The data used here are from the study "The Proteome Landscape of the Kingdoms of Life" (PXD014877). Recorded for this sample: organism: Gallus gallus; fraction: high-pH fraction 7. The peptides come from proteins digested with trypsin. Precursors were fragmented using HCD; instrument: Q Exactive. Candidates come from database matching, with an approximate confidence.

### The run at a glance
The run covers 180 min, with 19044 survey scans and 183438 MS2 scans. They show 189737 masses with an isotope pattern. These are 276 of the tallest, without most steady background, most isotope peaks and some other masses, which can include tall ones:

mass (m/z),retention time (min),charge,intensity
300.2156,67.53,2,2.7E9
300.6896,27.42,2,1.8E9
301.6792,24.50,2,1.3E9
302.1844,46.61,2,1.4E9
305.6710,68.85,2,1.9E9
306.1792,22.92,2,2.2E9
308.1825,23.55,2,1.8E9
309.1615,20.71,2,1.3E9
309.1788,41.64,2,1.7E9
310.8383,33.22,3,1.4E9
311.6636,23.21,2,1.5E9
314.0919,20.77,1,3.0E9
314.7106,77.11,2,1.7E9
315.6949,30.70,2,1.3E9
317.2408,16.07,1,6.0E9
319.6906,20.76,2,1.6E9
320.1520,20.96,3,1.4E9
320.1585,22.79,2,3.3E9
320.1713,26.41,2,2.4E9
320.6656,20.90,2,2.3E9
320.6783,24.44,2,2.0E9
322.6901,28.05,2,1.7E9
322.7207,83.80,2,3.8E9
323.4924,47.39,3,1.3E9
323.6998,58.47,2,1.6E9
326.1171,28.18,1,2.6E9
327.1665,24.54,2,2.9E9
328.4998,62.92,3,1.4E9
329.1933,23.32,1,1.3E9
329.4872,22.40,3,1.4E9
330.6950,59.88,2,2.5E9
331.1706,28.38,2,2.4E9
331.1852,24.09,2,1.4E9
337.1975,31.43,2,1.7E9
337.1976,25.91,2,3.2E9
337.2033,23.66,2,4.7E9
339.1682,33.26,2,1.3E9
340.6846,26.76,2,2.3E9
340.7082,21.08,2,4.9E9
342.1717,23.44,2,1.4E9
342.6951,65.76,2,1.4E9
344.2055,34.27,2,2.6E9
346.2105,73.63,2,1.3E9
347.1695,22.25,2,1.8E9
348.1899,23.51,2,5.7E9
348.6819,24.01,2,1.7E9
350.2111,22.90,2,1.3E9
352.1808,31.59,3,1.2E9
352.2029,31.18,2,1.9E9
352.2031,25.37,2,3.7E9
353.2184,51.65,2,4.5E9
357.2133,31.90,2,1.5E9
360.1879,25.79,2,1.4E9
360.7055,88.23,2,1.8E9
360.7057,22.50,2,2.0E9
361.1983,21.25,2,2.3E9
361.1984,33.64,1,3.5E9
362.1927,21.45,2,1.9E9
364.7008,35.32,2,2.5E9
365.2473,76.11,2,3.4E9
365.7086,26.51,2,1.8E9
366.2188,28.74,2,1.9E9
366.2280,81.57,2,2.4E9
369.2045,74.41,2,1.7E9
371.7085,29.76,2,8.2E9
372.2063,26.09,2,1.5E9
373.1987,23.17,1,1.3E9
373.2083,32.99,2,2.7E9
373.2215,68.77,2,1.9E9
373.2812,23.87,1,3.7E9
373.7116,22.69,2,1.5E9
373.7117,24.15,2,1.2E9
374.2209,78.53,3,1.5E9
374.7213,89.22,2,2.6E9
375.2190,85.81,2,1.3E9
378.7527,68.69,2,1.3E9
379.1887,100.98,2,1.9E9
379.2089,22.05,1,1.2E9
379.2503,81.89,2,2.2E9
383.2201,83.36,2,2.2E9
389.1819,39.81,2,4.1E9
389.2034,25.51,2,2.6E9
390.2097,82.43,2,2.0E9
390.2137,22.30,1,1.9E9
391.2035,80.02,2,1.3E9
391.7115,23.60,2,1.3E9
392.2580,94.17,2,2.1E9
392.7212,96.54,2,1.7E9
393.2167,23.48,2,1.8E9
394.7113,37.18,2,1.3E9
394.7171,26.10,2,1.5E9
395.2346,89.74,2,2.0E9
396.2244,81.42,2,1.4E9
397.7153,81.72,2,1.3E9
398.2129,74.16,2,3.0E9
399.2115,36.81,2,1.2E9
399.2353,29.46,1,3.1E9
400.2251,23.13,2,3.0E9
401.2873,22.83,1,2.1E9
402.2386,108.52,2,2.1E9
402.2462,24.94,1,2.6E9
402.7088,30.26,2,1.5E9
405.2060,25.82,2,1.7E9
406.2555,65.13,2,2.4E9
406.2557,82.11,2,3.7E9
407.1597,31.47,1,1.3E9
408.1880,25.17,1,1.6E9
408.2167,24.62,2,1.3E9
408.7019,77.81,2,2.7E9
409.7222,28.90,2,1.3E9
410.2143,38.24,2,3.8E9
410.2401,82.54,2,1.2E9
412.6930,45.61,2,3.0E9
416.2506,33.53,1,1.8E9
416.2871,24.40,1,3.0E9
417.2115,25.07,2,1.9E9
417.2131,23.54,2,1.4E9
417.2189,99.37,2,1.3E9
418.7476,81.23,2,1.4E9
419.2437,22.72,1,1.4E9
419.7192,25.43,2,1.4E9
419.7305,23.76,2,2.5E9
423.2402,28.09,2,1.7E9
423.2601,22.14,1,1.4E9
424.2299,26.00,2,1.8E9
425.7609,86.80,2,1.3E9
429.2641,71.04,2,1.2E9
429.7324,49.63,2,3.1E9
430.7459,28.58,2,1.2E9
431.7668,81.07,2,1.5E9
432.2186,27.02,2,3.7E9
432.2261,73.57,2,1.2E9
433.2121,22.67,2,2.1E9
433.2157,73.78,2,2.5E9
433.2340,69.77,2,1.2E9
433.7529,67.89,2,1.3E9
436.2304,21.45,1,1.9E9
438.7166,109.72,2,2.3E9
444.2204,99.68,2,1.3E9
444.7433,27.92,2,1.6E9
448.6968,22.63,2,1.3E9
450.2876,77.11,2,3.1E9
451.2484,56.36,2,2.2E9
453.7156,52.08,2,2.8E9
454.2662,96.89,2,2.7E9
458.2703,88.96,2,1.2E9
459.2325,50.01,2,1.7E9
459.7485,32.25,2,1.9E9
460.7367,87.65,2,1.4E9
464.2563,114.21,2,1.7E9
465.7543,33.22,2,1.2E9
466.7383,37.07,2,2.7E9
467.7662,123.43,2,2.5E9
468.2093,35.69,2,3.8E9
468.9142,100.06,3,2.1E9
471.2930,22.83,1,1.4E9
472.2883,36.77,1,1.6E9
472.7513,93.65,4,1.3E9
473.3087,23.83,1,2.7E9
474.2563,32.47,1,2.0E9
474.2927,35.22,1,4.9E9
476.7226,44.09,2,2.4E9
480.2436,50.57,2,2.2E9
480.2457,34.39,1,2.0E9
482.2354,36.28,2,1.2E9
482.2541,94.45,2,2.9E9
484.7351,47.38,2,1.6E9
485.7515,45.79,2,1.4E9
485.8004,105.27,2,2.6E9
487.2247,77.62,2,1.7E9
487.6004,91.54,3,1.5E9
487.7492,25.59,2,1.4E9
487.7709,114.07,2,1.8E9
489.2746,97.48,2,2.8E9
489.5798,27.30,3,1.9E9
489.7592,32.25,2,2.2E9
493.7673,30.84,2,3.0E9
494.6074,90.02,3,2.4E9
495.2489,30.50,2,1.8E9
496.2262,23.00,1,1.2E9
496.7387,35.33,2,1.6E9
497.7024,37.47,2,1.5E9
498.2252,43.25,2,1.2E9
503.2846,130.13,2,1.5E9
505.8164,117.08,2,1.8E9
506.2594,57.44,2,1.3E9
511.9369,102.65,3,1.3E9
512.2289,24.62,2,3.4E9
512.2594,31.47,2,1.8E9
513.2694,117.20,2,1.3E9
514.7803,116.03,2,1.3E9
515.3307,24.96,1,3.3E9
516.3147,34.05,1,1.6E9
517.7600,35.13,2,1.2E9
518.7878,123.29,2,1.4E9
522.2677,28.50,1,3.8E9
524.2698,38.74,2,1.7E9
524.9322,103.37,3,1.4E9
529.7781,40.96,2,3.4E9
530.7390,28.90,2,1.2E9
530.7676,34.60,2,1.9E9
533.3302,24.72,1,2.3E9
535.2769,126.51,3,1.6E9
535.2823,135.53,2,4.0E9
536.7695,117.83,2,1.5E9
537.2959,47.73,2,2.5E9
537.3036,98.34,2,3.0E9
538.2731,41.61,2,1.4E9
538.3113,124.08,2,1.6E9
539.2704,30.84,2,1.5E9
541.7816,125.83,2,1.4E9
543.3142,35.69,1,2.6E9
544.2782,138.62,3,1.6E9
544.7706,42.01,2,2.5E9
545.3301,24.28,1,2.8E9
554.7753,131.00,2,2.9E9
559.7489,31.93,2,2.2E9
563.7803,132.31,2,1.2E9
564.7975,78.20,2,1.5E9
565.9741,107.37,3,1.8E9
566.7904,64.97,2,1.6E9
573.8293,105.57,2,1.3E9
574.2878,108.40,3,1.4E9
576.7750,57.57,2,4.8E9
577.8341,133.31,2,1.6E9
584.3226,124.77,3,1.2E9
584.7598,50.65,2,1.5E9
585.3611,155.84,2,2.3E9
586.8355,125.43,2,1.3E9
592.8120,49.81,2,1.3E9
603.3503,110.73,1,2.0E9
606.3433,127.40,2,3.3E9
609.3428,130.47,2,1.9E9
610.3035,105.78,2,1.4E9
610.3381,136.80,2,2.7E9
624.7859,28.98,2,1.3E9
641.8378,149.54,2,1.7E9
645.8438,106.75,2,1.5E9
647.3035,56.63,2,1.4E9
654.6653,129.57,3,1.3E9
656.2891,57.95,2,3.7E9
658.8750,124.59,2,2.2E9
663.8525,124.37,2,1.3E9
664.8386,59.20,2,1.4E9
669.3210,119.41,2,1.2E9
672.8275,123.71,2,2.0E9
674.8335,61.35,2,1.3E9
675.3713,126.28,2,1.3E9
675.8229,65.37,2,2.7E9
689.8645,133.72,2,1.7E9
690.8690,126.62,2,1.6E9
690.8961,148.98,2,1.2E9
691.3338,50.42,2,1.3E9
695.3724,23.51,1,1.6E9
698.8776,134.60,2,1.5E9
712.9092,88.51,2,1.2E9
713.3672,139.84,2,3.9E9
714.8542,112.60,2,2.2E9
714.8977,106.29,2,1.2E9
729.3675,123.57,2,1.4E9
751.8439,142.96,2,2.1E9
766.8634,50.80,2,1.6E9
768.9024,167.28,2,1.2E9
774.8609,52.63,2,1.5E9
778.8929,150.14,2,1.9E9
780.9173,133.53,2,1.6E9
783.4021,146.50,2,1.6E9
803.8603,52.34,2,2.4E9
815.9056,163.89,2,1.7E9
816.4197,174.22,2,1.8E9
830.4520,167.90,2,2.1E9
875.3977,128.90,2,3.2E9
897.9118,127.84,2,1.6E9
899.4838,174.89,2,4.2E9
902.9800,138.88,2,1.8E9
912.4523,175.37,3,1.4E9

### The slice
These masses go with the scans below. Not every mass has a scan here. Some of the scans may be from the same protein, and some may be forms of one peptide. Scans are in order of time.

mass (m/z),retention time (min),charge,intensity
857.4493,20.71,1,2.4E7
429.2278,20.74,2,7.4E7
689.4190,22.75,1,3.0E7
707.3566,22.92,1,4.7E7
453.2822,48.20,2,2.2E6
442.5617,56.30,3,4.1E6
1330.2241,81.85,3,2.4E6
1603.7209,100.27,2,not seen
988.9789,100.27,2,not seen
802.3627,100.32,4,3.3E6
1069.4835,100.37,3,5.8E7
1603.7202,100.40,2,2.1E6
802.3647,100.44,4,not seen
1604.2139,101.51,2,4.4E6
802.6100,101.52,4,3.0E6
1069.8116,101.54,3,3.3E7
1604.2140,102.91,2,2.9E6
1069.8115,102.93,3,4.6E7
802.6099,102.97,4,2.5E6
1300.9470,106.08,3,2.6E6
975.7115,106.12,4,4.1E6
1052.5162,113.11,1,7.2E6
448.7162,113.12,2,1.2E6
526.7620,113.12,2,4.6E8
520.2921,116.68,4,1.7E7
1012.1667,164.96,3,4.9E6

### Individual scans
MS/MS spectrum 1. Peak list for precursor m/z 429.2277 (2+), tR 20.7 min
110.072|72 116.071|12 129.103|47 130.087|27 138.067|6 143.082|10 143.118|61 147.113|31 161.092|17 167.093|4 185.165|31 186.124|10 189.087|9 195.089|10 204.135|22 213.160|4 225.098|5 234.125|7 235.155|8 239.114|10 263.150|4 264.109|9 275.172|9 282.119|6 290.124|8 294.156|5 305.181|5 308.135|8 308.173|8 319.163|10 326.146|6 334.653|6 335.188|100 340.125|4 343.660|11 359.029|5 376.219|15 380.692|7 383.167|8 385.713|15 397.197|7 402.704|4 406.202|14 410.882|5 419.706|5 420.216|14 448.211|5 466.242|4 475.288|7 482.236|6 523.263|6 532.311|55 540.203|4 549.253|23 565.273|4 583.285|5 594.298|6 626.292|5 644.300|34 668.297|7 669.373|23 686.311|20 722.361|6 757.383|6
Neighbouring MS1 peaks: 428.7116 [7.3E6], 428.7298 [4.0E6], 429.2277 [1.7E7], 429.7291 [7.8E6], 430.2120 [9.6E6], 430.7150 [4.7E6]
Sequence: STHGVTAGK (99%)
Marked peaks: 147.113 y1, 204.135 y2, 275.172 y3, 376.219 y4, 475.288 y5, 532.311 y6, 669.373 y7, 335.188 y7++, 385.713 y8++, 189.087 b2, 326.146 b3, 383.167 b4, 482.236 b5, 583.285 b6, 129.103 y1-H2O, 130.087 y1-NH3, 186.124 y2-H2O, 308.135 b3-H2O, 565.273 b6-H2O, 161.092 a2, 167.093 HG-CO internal, 195.089 HG internal, 239.114 TH internal, 294.156 HGV internal, 110.072 H immonium

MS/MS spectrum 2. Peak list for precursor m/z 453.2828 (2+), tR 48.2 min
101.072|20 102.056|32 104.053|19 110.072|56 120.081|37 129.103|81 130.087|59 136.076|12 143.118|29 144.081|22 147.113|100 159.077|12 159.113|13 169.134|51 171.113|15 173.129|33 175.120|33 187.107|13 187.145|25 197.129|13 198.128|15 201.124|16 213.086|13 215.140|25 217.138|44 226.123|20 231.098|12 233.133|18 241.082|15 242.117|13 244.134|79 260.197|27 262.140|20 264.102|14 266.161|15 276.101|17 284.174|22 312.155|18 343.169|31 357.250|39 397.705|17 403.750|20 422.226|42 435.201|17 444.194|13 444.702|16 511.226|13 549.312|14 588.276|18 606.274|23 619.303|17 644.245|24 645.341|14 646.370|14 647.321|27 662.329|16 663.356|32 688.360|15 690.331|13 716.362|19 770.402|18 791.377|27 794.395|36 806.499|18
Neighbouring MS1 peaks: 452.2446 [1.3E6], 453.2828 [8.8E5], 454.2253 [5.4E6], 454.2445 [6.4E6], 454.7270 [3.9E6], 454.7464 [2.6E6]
Sequence: VAQHLPLK (98%)
Marked peaks: 147.113 y1, 260.197 y2, 357.250 y3, 806.499 y7, 403.750 y7++, 171.113 b2, 549.312 b5, 646.370 b6, 129.103 y1-H2O, 130.087 y1-NH3, 143.118 a2, 101.072 Q immonium, 110.072 H immonium

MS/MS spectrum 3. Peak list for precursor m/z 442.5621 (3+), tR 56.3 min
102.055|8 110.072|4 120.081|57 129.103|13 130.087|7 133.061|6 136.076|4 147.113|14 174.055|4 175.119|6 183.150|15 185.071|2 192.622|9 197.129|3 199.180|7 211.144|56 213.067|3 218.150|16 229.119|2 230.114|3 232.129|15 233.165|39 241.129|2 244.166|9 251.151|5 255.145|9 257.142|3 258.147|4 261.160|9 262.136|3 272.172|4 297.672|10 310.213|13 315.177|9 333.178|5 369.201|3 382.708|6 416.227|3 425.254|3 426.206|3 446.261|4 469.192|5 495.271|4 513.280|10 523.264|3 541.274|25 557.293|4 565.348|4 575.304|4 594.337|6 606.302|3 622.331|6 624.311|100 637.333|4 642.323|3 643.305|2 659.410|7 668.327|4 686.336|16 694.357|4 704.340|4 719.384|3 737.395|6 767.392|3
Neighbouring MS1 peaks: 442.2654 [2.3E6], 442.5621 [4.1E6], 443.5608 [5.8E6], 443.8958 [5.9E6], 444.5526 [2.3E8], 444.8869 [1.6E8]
Sequence: TRGPEVE(-18.01)ELDAK (75%) or TRGPEVEE(-18.01)LDAK (10%)
The doubt is over which residue is modified.
Marked peaks, taking the likeliest candidate: 147.113 y1, 218.150 y2, 333.178 y3, 446.261 y4, 575.304 y5, 686.336 y6, 315.177 b3, 541.274 b5, 129.103 y1-H2O, 130.087 y1-NH3, 557.293 y5-H2O, 668.327 y6-H2O, 767.392 y7-H2O, 241.129 b2-NH3, 523.264 b5-H2O, 262.136 b5-H2O++, 622.331 b6-H2O, 513.280 a5, 102.055 E immonium

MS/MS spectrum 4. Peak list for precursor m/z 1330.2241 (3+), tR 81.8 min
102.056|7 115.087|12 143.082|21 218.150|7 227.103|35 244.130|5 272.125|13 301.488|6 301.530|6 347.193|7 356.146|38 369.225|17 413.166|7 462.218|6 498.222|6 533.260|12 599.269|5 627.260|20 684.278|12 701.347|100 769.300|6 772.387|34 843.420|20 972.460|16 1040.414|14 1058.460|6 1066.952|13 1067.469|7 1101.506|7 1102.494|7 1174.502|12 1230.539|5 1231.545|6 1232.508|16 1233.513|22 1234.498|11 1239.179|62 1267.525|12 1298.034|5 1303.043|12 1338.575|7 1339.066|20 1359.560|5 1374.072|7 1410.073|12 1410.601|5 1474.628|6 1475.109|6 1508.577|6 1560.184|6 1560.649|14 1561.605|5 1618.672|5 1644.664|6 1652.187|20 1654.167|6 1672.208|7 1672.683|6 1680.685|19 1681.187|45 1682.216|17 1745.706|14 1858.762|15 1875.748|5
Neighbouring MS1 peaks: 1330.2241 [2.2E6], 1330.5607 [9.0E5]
Sequence: AAEPEEGPSGDEAAAAADTDQKEEEEEEEEAAPAADEAK with an M+2 precursor (80%) or AAEPEEGPSGDEAAAAADTDQ(+0.98)KEEEEEEEEAAPAADEAK with an M+1 precursor (20%)
A deamidated peptide is hard to tell from a heavier isotope of the unmodified one.
Marked peaks, taking the likeliest candidate: 218.150 y2, 347.193 y3, 462.218 y4, 533.260 y5, 701.347 y7, 772.387 y8, 843.420 y9, 972.460 y10, 1101.506 y11, 1230.539 y12, 1875.748 y17, 1174.502 y21++, 1267.525 y23++, 1303.043 y24++, 1338.575 y25++, 1374.072 y26++, 1652.187 y32++, 1680.685 y33++, 1239.179 y36+++, 143.082 b2, 272.125 b3, 498.222 b5, 627.260 b6, 684.278 b7, 1040.414 b11, 1858.762 y17-NH3, 1672.208 y33-NH3++, 115.087 a2, 244.130 a3, 599.269 a6, 227.103 EP internal, 356.146 EPE internal, 413.166 PEEG internal, 102.056 E immonium, 1231.545 y12 isotope, 1339.066 y25++ isotope, 1681.187 y33++ isotope

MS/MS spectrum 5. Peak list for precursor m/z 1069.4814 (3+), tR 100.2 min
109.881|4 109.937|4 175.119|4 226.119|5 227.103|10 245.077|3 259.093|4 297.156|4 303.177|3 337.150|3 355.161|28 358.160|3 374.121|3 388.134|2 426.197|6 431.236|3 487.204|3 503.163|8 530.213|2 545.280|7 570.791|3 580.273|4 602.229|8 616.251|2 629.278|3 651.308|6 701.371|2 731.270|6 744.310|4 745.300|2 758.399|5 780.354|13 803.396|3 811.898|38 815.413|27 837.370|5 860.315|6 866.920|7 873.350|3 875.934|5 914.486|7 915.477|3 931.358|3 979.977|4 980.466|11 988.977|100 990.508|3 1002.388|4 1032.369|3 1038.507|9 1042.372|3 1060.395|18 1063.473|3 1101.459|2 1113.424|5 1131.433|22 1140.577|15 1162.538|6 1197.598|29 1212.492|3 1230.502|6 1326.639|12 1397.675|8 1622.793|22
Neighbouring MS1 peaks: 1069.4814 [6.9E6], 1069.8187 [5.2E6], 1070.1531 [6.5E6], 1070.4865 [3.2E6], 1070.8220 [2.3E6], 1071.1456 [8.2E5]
Sequence: DEEEVEEEAAVPEQPQAEGPEVGGGVNGAQR (99%)
Marked peaks: 175.119 y1, 303.177 y2, 431.236 y4, 545.280 y5, 701.371 y7, 758.399 y8, 815.413 y9, 914.486 y10, 1140.577 y12, 570.791 y12++, 1197.598 y13, 1326.639 y14, 1397.675 y15, 1622.793 y17, 811.898 y17++, 875.934 y18++, 988.977 y20++, 1038.507 y21++, 245.077 b2, 374.121 b3, 503.163 b4, 602.229 b5, 731.270 b6, 860.315 b7, 1060.395 b9, 1131.433 b10, 1230.502 b11, 866.920 y18-H2O++, 979.977 y20-H2O++, 980.466 y20-NH3++, 1113.424 b10-H2O, 1212.492 b11-H2O, 1063.473 parent-H2O+++, 226.119 QP internal, 227.103 PE internal, 259.093 EE internal, 297.156 PQA internal, 337.150 PEQ-H2O internal, 355.161 PEQ internal, 358.160 EEV internal, 388.134 EEE internal, 426.197 PQAE internal, 487.204 EEEV internal, 580.273 PEQPQ internal, 651.308 PEQPQA internal

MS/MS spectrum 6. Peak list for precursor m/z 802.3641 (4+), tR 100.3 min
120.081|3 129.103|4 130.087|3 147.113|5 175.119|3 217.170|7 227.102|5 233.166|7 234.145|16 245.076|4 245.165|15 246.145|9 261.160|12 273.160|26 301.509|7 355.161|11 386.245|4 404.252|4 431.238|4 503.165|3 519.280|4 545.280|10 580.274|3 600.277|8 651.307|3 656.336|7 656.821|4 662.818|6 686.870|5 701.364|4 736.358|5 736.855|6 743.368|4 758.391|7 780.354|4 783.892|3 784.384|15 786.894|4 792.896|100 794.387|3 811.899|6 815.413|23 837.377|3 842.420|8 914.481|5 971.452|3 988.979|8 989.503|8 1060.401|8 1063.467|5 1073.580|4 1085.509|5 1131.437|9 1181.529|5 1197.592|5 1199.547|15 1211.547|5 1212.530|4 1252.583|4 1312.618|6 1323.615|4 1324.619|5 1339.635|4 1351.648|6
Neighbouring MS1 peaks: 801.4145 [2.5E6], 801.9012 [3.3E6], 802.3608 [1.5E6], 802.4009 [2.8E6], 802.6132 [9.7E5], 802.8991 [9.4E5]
Same neutral mass as scan 5, in a different charge state and at about the same time. Shared peaks include that scan's y5, y7, y8, y9, y10, y13, y17++ and y20++.
Sequence: DEEEVEEEAAVPEQPQAEGPEVGGGVNGAQR (90%)
Marked peaks: 175.119 y1, 431.238 y4, 545.280 y5, 701.364 y7, 758.391 y8, 815.413 y9, 914.481 y10, 1197.592 y13, 811.899 y17++, 988.979 y20++, 245.076 b2, 503.165 b4, 1060.401 b9, 1131.437 b10

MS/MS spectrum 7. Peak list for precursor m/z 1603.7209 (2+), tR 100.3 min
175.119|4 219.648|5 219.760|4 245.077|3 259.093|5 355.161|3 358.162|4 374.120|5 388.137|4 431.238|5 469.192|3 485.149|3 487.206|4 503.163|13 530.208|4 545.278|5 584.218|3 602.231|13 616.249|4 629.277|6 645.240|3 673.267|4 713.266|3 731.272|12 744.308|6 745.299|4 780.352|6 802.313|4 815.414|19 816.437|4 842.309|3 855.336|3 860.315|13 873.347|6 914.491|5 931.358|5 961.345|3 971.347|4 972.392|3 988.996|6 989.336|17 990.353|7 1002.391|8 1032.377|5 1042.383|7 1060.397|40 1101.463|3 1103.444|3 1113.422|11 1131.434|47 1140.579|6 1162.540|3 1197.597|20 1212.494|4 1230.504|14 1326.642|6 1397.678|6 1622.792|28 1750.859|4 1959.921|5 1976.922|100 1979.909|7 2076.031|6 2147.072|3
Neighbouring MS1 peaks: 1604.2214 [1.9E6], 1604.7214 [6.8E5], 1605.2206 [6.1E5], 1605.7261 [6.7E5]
The same neutral mass as scan 6, at another charge and at about the same time. Shared peaks include scan 6's b4, b9, b10, y1, y4, y5, y9 and y13.
Sequence: DEEEVEEEAAVPEQPQAEGPEVGGGVNGAQR (99%)
Marked peaks: 175.119 y1, 431.238 y4, 545.278 y5, 815.414 y9, 1140.579 y12, 1197.597 y13, 1326.642 y14, 1397.678 y15, 1622.792 y17, 1750.859 y18, 2076.031 y21, 245.077 b2, 374.120 b3, 503.163 b4, 602.231 b5, 731.272 b6, 860.315 b7, 1060.397 b9, 1131.434 b10, 1230.504 b11, 1959.921 y20-NH3, 485.149 b4-H2O, 584.218 b5-H2O, 713.266 b6-H2O, 842.309 b7-H2O, 971.347 b8-H2O, 1042.383 b9-H2O, 1113.422 b10-H2O, 1212.494 b11-H2O, 1103.444 a10, 259.093 EE internal, 355.161 PEQ internal, 358.162 EEV internal, 388.137 EEE internal, 487.206 EEEV internal

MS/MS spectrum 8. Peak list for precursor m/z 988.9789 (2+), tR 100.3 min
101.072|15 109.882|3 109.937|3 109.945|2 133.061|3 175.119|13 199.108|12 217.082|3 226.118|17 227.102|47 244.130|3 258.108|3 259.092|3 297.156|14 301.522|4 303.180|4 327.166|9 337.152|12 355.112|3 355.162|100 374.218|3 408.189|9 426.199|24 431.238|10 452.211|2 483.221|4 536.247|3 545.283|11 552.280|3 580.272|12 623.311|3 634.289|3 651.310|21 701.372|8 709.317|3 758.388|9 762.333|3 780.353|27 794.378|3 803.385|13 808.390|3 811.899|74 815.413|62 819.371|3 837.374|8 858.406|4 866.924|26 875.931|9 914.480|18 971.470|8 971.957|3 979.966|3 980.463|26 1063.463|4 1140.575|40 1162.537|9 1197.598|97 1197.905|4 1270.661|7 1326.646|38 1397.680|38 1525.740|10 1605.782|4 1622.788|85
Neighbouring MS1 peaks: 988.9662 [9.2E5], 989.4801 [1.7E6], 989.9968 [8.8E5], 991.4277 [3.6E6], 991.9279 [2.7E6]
Relative to scan 5, the neutral mass is about 1229.48 Da lighter. Recurring here: scan 5's y10, y12, y13, y14, y15, y17, y17++ and y18++.
Sequence: PEQPQAEGPEVGGGVNGAQR (99%)
Marked peaks: 175.119 y1, 303.180 y2, 374.218 y3, 431.238 y4, 545.283 y5, 701.372 y7, 758.388 y8, 815.413 y9, 914.480 y10, 1140.575 y12, 1197.598 y13, 1326.646 y14, 1397.680 y15, 1525.740 y16, 1622.788 y17, 811.899 y17++, 875.931 y18++, 227.102 b2, 355.162 b3, 452.211 b4, 580.272 b5, 651.310 b6, 780.353 b7, 837.374 b8, 1063.463 b10, 1162.537 b11, 803.385 y17-NH3++, 866.924 y18-H2O++, 337.152 b3-H2O, 634.289 b6-NH3, 762.333 b7-H2O, 819.371 b8-H2O, 199.108 a2, 327.166 a3, 552.280 a5, 623.311 a6, 979.966 parent-H2O++, 980.463 parent-NH3++, 226.118 QP internal, 258.108 EQ internal, 297.156 PQA internal, 426.199 PQAE internal, 483.221 EQPQ internal, 101.072 Q immonium

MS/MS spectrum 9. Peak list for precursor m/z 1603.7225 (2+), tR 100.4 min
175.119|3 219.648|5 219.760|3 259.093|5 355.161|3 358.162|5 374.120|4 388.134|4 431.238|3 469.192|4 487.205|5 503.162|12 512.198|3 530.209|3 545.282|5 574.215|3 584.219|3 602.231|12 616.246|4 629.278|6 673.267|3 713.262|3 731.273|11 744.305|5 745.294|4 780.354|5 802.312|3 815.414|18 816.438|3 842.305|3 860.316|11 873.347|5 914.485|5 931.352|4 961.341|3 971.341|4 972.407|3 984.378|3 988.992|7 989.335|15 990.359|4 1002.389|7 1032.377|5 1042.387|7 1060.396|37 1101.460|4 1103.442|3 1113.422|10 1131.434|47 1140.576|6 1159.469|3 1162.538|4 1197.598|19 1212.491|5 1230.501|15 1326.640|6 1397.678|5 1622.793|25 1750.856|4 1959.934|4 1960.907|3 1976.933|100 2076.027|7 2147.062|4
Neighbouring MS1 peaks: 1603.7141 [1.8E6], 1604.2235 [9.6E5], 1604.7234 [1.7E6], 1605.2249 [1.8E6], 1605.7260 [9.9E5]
The same neutral mass as scan 6, in a different charge state and at about the same time. Recurring here: that scan's b9, b10, y1, y4, y5, y9, y10 and y13.
Sequence: DEEEVEEEAAVPEQPQAEGPEVGGGVNGAQR (99%)
Marked peaks: 175.119 y1, 431.238 y4, 545.282 y5, 815.414 y9, 914.485 y10, 1140.576 y12, 1197.598 y13, 1326.640 y14, 1397.678 y15, 1622.793 y17, 1750.856 y18, 1976.933 y20, 2076.027 y21, 2147.062 y22, 374.120 b3, 503.162 b4, 602.231 b5, 731.273 b6, 860.316 b7, 1060.396 b9, 1131.434 b10, 1230.501 b11, 1959.934 y20-NH3, 584.219 b5-H2O, 713.262 b6-H2O, 842.305 b7-H2O, 971.341 b8-H2O, 1042.387 b9-H2O, 1113.422 b10-H2O, 1212.491 b11-H2O, 1103.442 a10, 259.093 EE internal, 355.161 PEQ internal, 358.162 EEV internal, 388.134 EEE internal, 487.205 EEEV internal

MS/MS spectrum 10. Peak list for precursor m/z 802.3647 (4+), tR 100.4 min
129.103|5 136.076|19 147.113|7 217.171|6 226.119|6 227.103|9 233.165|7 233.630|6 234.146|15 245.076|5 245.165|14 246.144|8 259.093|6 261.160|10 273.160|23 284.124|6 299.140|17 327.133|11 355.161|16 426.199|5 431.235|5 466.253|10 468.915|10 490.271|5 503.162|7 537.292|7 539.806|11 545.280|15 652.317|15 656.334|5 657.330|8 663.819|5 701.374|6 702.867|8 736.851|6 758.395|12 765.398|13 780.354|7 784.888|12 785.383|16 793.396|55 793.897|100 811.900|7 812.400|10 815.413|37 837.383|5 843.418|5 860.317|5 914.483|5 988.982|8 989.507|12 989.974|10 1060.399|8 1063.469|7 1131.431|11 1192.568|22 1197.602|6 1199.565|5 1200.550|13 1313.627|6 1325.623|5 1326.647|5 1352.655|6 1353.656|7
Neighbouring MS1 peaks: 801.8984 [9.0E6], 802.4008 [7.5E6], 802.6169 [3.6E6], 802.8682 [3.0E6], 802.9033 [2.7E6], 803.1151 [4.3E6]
The same neutral mass as scan 9, at another charge and at about the same time. The peaks in common include scan 9's b9, b10, y4, y5, y9, y10, y13 and y14.
Sequence: DEEEVEEEAAVPEQPQAEGPEVGGGVNGAQR (99%)
Marked peaks: 431.235 y4, 545.280 y5, 701.374 y7, 758.395 y8, 815.413 y9, 914.483 y10, 1197.602 y13, 1326.647 y14, 663.819 y14++, 811.900 y17++, 988.982 y20++, 1352.655 y27++, 245.076 b2, 503.162 b4, 860.317 b7, 1060.399 b9, 1131.431 b10, 284.124 EGP internal, 355.161 PEQ internal, 426.199 PQAE internal, 812.400 y17++ isotope

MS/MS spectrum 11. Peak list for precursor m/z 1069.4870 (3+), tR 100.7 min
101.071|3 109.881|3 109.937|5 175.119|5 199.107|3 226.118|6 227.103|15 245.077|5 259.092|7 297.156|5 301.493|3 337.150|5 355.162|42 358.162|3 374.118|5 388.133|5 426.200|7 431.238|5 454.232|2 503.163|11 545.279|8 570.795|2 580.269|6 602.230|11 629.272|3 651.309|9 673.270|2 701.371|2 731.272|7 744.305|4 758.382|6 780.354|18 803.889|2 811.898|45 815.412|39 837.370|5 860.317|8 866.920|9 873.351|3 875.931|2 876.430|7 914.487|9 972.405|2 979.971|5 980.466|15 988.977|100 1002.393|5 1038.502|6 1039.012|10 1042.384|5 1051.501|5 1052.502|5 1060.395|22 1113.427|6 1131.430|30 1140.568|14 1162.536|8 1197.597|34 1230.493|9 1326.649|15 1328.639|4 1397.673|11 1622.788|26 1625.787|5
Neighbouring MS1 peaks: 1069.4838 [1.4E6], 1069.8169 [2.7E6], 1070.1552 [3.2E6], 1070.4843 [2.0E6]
Same neutral mass as scan 9, at another charge and at about the same time. Recurring here: that scan's y5, y9, y10, y12, y13, y14, y15 and y17.
Sequence: DEEEVEEEAAVPEQPQAEGPEVGGGVNGAQR (99%)
Marked peaks: 175.119 y1, 431.238 y4, 545.279 y5, 701.371 y7, 758.382 y8, 815.412 y9, 914.487 y10, 1140.568 y12, 570.795 y12++, 1197.597 y13, 1326.649 y14, 1397.673 y15, 1622.788 y17, 811.898 y17++, 875.931 y18++, 988.977 y20++, 1038.502 y21++, 245.077 b2, 374.118 b3, 503.163 b4, 602.230 b5, 731.272 b6, 860.317 b7, 1060.395 b9, 1131.430 b10, 1230.493 b11, 866.920 y18-H2O++, 979.971 y20-H2O++, 980.466 y20-NH3++, 1042.384 b9-H2O, 1113.427 b10-H2O, 199.107 PE-CO internal, 226.118 QP internal, 227.103 PE internal, 259.092 EE internal, 297.156 PQA internal, 337.150 PEQ-H2O internal, 355.162 PEQ internal, 358.162 EEV internal, 388.133 EEE internal, 426.200 PQAE internal, 454.232 VPEQ internal, 580.269 PEQPQ internal, 651.309 PEQPQA internal, 101.071 Q immonium, 1039.012 y21++ isotope

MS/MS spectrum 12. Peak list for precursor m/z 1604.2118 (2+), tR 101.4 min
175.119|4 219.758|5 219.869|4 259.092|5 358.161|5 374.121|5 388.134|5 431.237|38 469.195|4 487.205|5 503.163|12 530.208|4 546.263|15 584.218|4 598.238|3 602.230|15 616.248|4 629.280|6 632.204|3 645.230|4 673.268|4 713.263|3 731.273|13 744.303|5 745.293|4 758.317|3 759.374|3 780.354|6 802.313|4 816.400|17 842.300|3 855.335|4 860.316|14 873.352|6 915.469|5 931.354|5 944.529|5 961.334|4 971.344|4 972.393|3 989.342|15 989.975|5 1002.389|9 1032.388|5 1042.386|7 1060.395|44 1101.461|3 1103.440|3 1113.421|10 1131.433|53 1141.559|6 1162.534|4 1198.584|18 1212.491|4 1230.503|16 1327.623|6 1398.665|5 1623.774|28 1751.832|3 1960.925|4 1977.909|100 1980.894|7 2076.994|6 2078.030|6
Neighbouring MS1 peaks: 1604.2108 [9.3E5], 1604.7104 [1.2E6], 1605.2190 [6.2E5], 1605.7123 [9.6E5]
Compared with scan 11, this peptide measures about 0.97 Da heavier. The peaks in common include that scan's b5, b6, b7, b9, b10, b11, y1 and y4. Shifted by that mass: scan 11's y9 to 816.400, y10 to 915.469, y12 to 1141.559, y13 to 1198.584, y14 to 1327.623.
Sequence: DEEEVEEEAAVPEQPQAEGPEVGGGVN(+0.98)GAQR (99%)
Marked peaks: 175.119 y1, 431.237 y4, 546.263 y5, 759.374 y8, 816.400 y9, 915.469 y10, 1141.559 y12, 1198.584 y13, 1327.623 y14, 1398.665 y15, 1623.774 y17, 1751.832 y18, 2076.994 y21, 374.121 b3, 503.163 b4, 602.230 b5, 731.273 b6, 860.316 b7, 1060.395 b9, 1131.433 b10, 1230.503 b11, 584.218 b5-H2O, 713.263 b6-H2O, 842.300 b7-H2O, 971.344 b8-H2O, 1042.386 b9-H2O, 1113.421 b10-H2O, 1212.491 b11-H2O, 1103.440 a10, 259.092 EE internal, 358.161 EEV internal, 388.134 EEE internal, 487.205 EEEV internal

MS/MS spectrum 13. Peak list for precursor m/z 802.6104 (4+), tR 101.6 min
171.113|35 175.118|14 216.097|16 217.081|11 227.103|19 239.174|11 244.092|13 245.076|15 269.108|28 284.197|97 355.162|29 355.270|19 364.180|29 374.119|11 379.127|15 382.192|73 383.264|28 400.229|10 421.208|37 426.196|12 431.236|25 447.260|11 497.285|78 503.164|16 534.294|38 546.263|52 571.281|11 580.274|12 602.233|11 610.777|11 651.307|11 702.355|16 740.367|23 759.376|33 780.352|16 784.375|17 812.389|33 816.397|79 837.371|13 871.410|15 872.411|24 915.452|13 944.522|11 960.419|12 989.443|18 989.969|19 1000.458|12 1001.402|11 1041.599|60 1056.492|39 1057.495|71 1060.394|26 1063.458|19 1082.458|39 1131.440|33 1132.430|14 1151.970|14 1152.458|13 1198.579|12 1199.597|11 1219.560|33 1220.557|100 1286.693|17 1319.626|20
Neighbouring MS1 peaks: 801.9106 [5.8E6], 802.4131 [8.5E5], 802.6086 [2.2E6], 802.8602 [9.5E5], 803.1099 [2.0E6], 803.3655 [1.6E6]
The same neutral mass as scan 12, at another charge and at about the same time. The peaks in common include scan 12's b10, y1, y4, y5, y8, y9, y10 and y13.
Sequence: DEEEVEEEAAVPEQPQAEGPEVGGGVN(+0.98)GAQR (98%)
Marked peaks: 175.118 y1, 431.236 y4, 546.263 y5, 702.355 y7, 759.376 y8, 816.397 y9, 915.452 y10, 571.281 y12++, 1198.579 y13, 812.389 y17++, 245.076 b2, 374.119 b3, 503.164 b4, 602.233 b5, 1060.394 b9, 1131.440 b10, 217.081 a2, 244.092 N(+0.98)GA internal, 355.162 PEQ internal, 426.196 PQAE internal, 580.274 PEQPQ internal, 651.307 PEQPQA internal

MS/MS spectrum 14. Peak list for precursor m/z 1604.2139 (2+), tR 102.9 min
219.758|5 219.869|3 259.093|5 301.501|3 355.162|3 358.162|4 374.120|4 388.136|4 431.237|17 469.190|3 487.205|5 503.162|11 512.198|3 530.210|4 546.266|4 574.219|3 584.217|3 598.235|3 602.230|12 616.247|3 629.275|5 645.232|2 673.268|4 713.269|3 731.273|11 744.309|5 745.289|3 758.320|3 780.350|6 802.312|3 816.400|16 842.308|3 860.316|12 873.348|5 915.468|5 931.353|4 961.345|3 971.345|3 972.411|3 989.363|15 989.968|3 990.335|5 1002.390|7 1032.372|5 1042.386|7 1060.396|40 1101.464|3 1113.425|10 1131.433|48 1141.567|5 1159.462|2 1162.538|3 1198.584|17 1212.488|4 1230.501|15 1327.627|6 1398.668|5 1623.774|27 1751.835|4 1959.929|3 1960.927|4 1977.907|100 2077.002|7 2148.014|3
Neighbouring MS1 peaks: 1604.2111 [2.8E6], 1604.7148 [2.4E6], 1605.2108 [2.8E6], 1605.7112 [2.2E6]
Same neutral mass as scan 13, in a different charge state. The peaks in common include that scan's b5, b9, b10, y4, y5, y9, y10 and y13.
Sequence: DEEEVEEEAAVPEQPQAEGPEVGGGVN(+0.98)GAQR (99%)
Marked peaks: 431.237 y4, 546.266 y5, 816.400 y9, 915.468 y10, 1141.567 y12, 1198.584 y13, 1327.627 y14, 1398.668 y15, 1623.774 y17, 1751.835 y18, 2077.002 y21, 374.120 b3, 503.162 b4, 602.230 b5, 731.273 b6, 860.316 b7, 989.363 b8, 1060.396 b9, 1131.433 b10, 1230.501 b11, 1959.929 y20-H2O, 584.217 b5-H2O, 713.269 b6-H2O, 842.308 b7-H2O, 971.345 b8-H2O, 1042.386 b9-H2O, 1113.425 b10-H2O, 1212.488 b11-H2O, 259.093 EE internal, 355.162 PEQ internal, 358.162 EEV internal, 388.136 EEE internal, 487.205 EEEV internal, 1960.927 y20-H2O isotope

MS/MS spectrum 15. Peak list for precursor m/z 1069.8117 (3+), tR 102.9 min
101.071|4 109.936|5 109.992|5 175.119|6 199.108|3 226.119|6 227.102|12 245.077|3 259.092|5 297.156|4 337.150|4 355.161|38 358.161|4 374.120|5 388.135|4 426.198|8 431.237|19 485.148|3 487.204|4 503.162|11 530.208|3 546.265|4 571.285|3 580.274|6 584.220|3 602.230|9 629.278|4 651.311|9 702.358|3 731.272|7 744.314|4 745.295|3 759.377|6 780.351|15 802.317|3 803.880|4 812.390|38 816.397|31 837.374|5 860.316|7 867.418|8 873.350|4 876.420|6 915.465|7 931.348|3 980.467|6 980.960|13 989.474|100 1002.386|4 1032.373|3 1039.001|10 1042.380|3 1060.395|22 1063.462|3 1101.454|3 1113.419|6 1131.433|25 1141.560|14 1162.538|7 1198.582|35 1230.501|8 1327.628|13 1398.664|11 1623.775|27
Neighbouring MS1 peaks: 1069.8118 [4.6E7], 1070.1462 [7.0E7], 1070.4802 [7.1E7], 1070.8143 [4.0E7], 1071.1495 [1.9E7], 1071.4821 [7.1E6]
The same neutral mass as scan 14, in a different charge state and at about the same time. The peaks in common include scan 14's y5, y9, y10, y12, y13, y14, y15 and y17.
Sequence: DEEEVEEEAAVPEQPQAEGPEVGGGVN(+0.98)GAQR (99%)
Marked peaks: 175.119 y1, 431.237 y4, 546.265 y5, 702.358 y7, 759.377 y8, 816.397 y9, 915.465 y10, 1141.560 y12, 571.285 y12++, 1198.582 y13, 1327.628 y14, 1398.664 y15, 1623.775 y17, 812.390 y17++, 876.420 y18++, 989.474 y20++, 1039.001 y21++, 245.077 b2, 374.120 b3, 503.162 b4, 602.230 b5, 731.272 b6, 860.316 b7, 1060.395 b9, 1131.433 b10, 1230.501 b11, 803.880 y17-NH3++, 867.418 y18-H2O++, 980.467 y20-H2O++, 980.960 y20-NH3++, 485.148 b4-H2O, 584.220 b5-H2O, 1042.380 b9-H2O, 1113.419 b10-H2O, 199.108 PE-CO internal, 226.119 QP internal, 227.102 PE internal, 259.092 EE internal, 297.156 PQA internal, 337.150 PEQ-H2O internal, 355.161 PEQ internal, 358.161 EEV internal, 388.135 EEE internal, 426.198 PQAE internal, 487.204 EEEV internal, 580.274 PEQPQ internal, 651.311 PEQPQA internal, 101.071 Q immonium

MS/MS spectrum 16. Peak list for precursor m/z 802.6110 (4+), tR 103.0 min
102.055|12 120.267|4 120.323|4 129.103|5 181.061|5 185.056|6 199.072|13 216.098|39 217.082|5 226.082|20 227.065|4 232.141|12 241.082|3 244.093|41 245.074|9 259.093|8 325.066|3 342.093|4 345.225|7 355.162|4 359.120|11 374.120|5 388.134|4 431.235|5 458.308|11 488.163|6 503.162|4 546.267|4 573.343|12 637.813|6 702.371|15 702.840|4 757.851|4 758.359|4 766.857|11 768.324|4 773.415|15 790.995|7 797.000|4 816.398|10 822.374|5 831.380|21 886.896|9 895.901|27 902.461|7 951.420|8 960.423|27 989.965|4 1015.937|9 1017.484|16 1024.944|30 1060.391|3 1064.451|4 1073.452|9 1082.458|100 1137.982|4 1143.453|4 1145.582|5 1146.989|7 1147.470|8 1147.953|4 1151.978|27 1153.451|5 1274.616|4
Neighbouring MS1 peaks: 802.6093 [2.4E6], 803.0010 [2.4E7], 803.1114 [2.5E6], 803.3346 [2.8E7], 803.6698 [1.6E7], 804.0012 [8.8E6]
The same neutral mass as scan 15, in a different charge state and at about the same time. Recurring here: scan 15's b2, b3, b4, b9, y4, y5 and y9.
Sequence: DEEEVEEEAAVPEQPQAEGPEVGGGVN(+0.98)GAQR (60%)
Marked peaks: 431.235 y4, 546.267 y5, 816.398 y9, 245.074 b2, 374.120 b3, 503.162 b4, 1060.391 b9, 227.065 b2-H2O, 217.082 a2, 102.055 E immonium

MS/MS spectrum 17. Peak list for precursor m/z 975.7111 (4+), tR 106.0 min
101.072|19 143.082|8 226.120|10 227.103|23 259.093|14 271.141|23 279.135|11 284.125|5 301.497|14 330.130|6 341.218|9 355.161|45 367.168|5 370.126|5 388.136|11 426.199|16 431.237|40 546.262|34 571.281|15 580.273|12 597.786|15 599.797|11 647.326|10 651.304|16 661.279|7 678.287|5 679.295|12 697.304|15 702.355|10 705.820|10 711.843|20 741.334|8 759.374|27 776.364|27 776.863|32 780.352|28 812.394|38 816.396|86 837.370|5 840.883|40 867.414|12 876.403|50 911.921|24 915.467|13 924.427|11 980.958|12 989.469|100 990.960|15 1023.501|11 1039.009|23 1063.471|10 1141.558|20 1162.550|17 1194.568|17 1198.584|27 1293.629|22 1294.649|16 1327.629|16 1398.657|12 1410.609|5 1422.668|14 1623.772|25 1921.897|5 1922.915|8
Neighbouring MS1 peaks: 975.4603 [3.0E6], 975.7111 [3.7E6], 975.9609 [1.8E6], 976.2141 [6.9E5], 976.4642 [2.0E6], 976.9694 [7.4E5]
Sequence: AAQPPVKDEEEVEEEAAVPEQPQAEGPEVGGGVN(+0.98)GAQR with an M+1 precursor (90%)
Marked peaks: 431.237 y4, 546.262 y5, 702.355 y7, 759.374 y8, 816.396 y9, 915.467 y10, 1141.558 y12, 571.281 y12++, 1198.584 y13, 599.797 y13++, 1327.629 y14, 1398.657 y15, 1623.772 y17, 812.394 y17++, 989.469 y20++, 1039.009 y21++, 143.082 b2, 271.141 b3, 1194.568 b11, 597.786 b11++, 1293.629 b12, 647.326 b12++, 1422.668 b13, 711.843 b13++, 776.364 b14++, 840.883 b15++, 876.403 b16++, 911.921 b17++, 1921.897 b18, 867.414 y18-H2O++, 980.958 y20-NH3++, 226.120 QP internal, 227.103 PE internal, 259.093 EE internal, 284.125 EGP internal, 330.130 EEA internal, 355.161 PEQ internal, 370.126 EEE-H2O internal, 388.136 EEE internal, 426.199 PQAE internal, 580.273 PEQPQ internal, 101.072 Q immonium, 776.863 b14++ isotope, 1922.915 b18 isotope

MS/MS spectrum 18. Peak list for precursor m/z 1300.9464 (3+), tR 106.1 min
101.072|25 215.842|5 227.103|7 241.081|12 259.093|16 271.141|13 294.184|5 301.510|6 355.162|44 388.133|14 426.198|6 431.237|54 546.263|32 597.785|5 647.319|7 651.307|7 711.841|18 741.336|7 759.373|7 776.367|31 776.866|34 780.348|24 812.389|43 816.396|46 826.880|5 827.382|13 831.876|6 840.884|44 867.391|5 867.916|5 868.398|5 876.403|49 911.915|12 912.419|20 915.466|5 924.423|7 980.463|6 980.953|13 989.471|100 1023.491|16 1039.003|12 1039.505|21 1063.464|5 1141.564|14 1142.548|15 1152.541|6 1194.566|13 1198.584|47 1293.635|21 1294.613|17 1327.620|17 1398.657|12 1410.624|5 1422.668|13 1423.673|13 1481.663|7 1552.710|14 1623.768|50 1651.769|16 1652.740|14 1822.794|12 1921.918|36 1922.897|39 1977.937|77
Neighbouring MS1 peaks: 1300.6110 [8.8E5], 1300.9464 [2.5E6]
Sequence: AAQPPVKDEEEVEEEAAVPEQPQAEGPEVGGGVN(+0.98)GAQR with an M+2 precursor (90%)
Marked peaks: 431.237 y4, 546.263 y5, 759.373 y8, 816.396 y9, 915.466 y10, 1141.564 y12, 1198.584 y13, 1327.620 y14, 1398.657 y15, 1623.768 y17, 812.389 y17++, 1977.937 y20, 989.471 y20++, 1039.003 y21++, 271.141 b3, 1194.566 b11, 597.785 b11++, 1293.635 b12, 647.319 b12++, 1422.668 b13, 711.841 b13++, 776.367 b14++, 840.884 b15++, 876.403 b16++, 911.915 b17++, 1921.918 b18, 867.916 y18-NH3++, 980.463 y20-H2O++, 980.953 y20-NH3++, 831.876 b15-H2O++, 867.391 b16-H2O++, 1294.613 parent-NH3+++, 227.103 PE internal, 241.081 EE-H2O internal, 259.093 EE internal, 294.184 PPV internal, 355.162 PEQ internal, 388.133 EEE internal, 426.198 PQAE internal, 651.307 PEQPQA internal, 101.072 Q immonium, 776.866 b14++ isotope, 912.419 b17++ isotope, 1039.505 y21++ isotope, 1423.673 b13 isotope

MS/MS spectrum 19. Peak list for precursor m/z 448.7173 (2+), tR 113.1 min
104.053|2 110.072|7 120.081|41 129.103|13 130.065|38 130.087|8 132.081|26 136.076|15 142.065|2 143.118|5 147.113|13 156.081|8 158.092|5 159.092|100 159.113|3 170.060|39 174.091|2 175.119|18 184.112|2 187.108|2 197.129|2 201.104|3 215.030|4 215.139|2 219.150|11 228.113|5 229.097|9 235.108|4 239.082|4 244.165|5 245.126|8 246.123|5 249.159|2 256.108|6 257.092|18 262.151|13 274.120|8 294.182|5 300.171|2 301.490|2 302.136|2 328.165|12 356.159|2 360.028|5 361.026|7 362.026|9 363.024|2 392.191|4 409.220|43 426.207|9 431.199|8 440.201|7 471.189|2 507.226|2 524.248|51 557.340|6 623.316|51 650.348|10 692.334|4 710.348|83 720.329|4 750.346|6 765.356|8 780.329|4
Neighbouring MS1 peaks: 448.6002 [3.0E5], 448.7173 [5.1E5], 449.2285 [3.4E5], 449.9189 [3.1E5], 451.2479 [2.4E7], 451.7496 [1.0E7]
Sequence: WSVDFSR (99%)
Marked peaks: 175.119 y1, 262.151 y2, 409.220 y3, 524.248 y4, 623.316 y5, 710.348 y6, 274.120 b2, 158.092 y1-NH3, 245.126 y2-NH3, 392.191 y3-NH3, 507.226 y4-NH3, 692.334 y6-H2O, 256.108 b2-H2O, 246.123 a2, 440.201 parent-NH3++, 159.113 SV-CO internal, 187.108 SV internal, 235.108 FS internal, 302.136 SVD internal, 120.081 F immonium, 159.092 W immonium

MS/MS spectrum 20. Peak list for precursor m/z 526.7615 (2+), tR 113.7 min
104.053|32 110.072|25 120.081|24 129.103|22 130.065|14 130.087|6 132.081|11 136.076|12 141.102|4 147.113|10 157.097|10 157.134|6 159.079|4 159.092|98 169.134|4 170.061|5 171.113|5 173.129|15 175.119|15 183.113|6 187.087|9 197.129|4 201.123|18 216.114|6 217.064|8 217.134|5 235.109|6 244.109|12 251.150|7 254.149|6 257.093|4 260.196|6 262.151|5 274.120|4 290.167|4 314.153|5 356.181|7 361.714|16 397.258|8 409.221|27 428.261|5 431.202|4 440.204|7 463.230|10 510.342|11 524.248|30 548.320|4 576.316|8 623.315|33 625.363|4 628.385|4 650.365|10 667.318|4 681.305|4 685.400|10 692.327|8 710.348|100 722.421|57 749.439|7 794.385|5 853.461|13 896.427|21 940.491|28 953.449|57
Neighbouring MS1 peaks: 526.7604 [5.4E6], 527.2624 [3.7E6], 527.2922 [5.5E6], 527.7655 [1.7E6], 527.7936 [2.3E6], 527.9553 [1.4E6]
Relative to scan 19, this peptide measures about 156.09 Da heavier. The two peak together, so the shorter may have broken off the longer in the ion source. Recurring here: that scan's y1, y2, y3, y4, y5 and y6.
Sequence: VGWSVDFSR (99%)
Marked peaks: 175.119 y1, 262.151 y2, 409.221 y3, 524.248 y4, 623.315 y5, 710.348 y6, 896.427 y7, 953.449 y8, 157.097 b2, 440.204 y7-NH3++, 129.103 a2, 216.114 GW-CO internal, 235.109 FS internal, 244.109 GW internal, 274.120 WS internal, 120.081 F immonium, 159.092 W immonium

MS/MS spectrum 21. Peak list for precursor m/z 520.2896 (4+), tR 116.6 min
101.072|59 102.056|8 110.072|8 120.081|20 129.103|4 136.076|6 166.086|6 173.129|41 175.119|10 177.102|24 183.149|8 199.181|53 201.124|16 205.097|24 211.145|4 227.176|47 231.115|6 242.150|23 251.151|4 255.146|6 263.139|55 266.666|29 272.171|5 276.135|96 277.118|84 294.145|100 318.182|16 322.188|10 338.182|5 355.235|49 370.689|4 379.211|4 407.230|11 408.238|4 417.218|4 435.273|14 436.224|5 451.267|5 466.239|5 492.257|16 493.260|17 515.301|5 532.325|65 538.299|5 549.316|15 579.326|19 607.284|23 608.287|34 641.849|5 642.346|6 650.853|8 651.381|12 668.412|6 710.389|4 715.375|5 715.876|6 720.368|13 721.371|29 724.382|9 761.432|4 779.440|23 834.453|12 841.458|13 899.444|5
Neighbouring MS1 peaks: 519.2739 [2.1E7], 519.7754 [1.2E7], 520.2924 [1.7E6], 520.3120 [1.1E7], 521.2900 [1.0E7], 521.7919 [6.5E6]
Sequence: VAQHLPLK(+57.02)EGSTEVPLFR (25%)
Marked peaks: 175.119 y1, 322.188 y2, 435.273 y3, 532.325 y4, 266.666 y4++, 549.316 b5, 724.382 b13++, 515.301 y4-NH3, 650.853 b12-H2O++, 715.375 b13-H2O++, 101.072 Q immonium, 102.056 E immonium, 110.072 H immonium, 120.081 F immonium, 715.876 b13-H2O++ isotope

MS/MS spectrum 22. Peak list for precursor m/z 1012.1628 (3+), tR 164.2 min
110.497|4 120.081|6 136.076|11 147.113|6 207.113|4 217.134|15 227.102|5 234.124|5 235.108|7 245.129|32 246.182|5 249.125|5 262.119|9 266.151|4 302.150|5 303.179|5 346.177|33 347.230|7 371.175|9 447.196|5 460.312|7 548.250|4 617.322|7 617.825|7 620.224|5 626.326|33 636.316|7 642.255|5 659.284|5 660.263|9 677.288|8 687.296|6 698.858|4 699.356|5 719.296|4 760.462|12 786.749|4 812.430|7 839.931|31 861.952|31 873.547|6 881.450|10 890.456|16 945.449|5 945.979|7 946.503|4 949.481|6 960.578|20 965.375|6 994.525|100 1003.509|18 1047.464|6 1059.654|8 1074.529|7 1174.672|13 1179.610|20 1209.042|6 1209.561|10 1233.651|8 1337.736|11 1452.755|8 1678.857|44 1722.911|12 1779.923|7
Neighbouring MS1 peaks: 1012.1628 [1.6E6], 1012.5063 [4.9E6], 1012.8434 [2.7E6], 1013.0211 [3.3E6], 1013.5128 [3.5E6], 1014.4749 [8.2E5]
Sequence: NFGQTEPLC(+57.02)PPAPPGYVFIHSVPPEQR (90%)
Marked peaks: 303.179 y2, 626.326 y5, 812.430 y7, 949.481 y8, 1722.911 y15, 861.952 y15++, 945.979 y17++, 994.525 y18++, 1074.529 y19++, 1179.610 y21++, 262.119 b2, 447.196 b4, 548.250 b5, 677.288 b6, 1047.464 b9, 659.284 b6-H2O, 660.263 b6-NH3, 234.124 a2, 227.102 EP internal, 266.151 PPA internal, 371.175 PLC(+57.02) internal, 636.316 PLC(+57.02)PPA internal, 120.081 F immonium, 136.076 Y immonium

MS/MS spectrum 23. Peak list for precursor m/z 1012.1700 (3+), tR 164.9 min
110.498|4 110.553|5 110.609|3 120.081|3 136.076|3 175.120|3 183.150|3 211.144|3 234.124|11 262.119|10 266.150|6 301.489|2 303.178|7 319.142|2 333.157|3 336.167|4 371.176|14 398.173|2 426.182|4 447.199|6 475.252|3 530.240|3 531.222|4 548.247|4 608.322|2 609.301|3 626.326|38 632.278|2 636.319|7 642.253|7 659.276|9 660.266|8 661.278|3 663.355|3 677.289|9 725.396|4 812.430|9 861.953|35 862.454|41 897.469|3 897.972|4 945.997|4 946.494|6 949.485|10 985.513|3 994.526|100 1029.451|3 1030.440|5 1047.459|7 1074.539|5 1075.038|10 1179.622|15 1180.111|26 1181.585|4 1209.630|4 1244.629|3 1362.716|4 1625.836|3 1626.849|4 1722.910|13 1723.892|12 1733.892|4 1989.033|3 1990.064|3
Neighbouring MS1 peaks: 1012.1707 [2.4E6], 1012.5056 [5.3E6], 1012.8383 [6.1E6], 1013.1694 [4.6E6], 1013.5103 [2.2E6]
Same precursor as scan 22. Recurring here: that scan's y5, y7, y8, y15, y15++, y17++, y18++ and y19++.
Sequence: NFGQTEPLC(+57.02)PPAPPGYVFIHSVPPEQR (99%)
Marked peaks: 175.120 y1, 303.178 y2, 626.326 y5, 725.396 y6, 812.430 y7, 949.485 y8, 475.252 y8++, 1209.630 y10, 1625.836 y14, 1722.910 y15, 861.953 y15++, 897.469 y16++, 945.997 y17++, 994.526 y18++, 1074.539 y19++, 262.119 b2, 319.142 b3, 447.199 b4, 548.247 b5, 677.289 b6, 1047.459 b9, 608.322 y5-H2O, 609.301 y5-NH3, 985.513 y18-H2O++, 530.240 b5-H2O, 531.222 b5-NH3, 659.276 b6-H2O, 660.266 b6-NH3, 1029.451 b9-H2O, 1030.440 b9-NH3, 234.124 a2, 183.150 PL-CO internal, 211.144 PL internal, 266.150 PPA internal, 333.157 FGQ internal, 371.176 PLC(+57.02) internal, 426.182 C(+57.02)PPA internal, 636.319 PLC(+57.02)PPA internal, 120.081 F immonium, 136.076 Y immonium, 862.454 y15++ isotope, 897.972 y16++ isotope, 946.494 y17++ isotope, 1075.038 y19++ isotope, 1626.849 y14 isotope

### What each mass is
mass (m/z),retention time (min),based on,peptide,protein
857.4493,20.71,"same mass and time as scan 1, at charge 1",STHGVTAGK,URP
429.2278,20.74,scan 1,STHGVTAGK,URP
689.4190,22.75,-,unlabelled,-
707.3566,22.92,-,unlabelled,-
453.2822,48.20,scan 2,VAQHLPLK,URP
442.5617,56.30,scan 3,TRGPEVE(-18.01)ELDAK (site uncertain),URP
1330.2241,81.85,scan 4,AAEPEEGPSGDEAAAAADTDQKEEEEEEEEAAPAADEAK with an M+2 precursor (uncertain),URP
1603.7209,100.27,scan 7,DEEEVEEEAAVPEQPQAEGPEVGGGVNGAQR,URP
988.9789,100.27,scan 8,PEQPQAEGPEVGGGVNGAQR,URP
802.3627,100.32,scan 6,DEEEVEEEAAVPEQPQAEGPEVGGGVNGAQR,URP
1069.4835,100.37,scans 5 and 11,DEEEVEEEAAVPEQPQAEGPEVGGGVNGAQR,URP
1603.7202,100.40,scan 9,DEEEVEEEAAVPEQPQAEGPEVGGGVNGAQR,URP
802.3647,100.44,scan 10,DEEEVEEEAAVPEQPQAEGPEVGGGVNGAQR,URP
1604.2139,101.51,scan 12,DEEEVEEEAAVPEQPQAEGPEVGGGVN(+0.98)GAQR,URP
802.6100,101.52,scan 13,DEEEVEEEAAVPEQPQAEGPEVGGGVN(+0.98)GAQR,URP
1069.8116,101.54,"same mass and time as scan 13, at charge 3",DEEEVEEEAAVPEQPQAEGPEVGGGVN(+0.98)GAQR,URP
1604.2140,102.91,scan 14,DEEEVEEEAAVPEQPQAEGPEVGGGVN(+0.98)GAQR,URP
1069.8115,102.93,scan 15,DEEEVEEEAAVPEQPQAEGPEVGGGVN(+0.98)GAQR,URP
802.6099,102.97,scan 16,DEEEVEEEAAVPEQPQAEGPEVGGGVN(+0.98)GAQR (uncertain),"URP, if the peptide is right"
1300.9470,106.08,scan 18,AAQPPVKDEEEVEEEAAVPEQPQAEGPEVGGGVN(+0.98)GAQR with an M+2 precursor,URP
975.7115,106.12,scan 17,AAQPPVKDEEEVEEEAAVPEQPQAEGPEVGGGVN(+0.98)GAQR with an M+1 precursor,URP
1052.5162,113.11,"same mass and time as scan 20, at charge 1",VGWSVDFSR,URP
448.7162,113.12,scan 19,WSVDFSR,URP (or a close relative)
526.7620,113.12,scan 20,VGWSVDFSR,URP
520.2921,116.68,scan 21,VAQHLPLK(+57.02)EGSTEVPLFR (only a guess),"URP, if the peptide is right"
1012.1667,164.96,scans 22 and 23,NFGQTEPLC(+57.02)PPAPPGYVFIHSVPPEQR,URP

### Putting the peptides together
- Scans 1, 2, 3, 4, 5, 6, 7, 8, 9, 10, 11, 12, 13, 14, 15, 17, 18, 19, 20, 22 and 23: 10 peptides of Nuclear calmodulin-binding protein (URP, Q9YHD2). These scans cover residues 94-170, 264-272, 279-286, 297-305, 396-422 and 478-489 of its 757 residues. 1 of the peptides could also come from a close relative. Scans 16 and 21 may belong here too.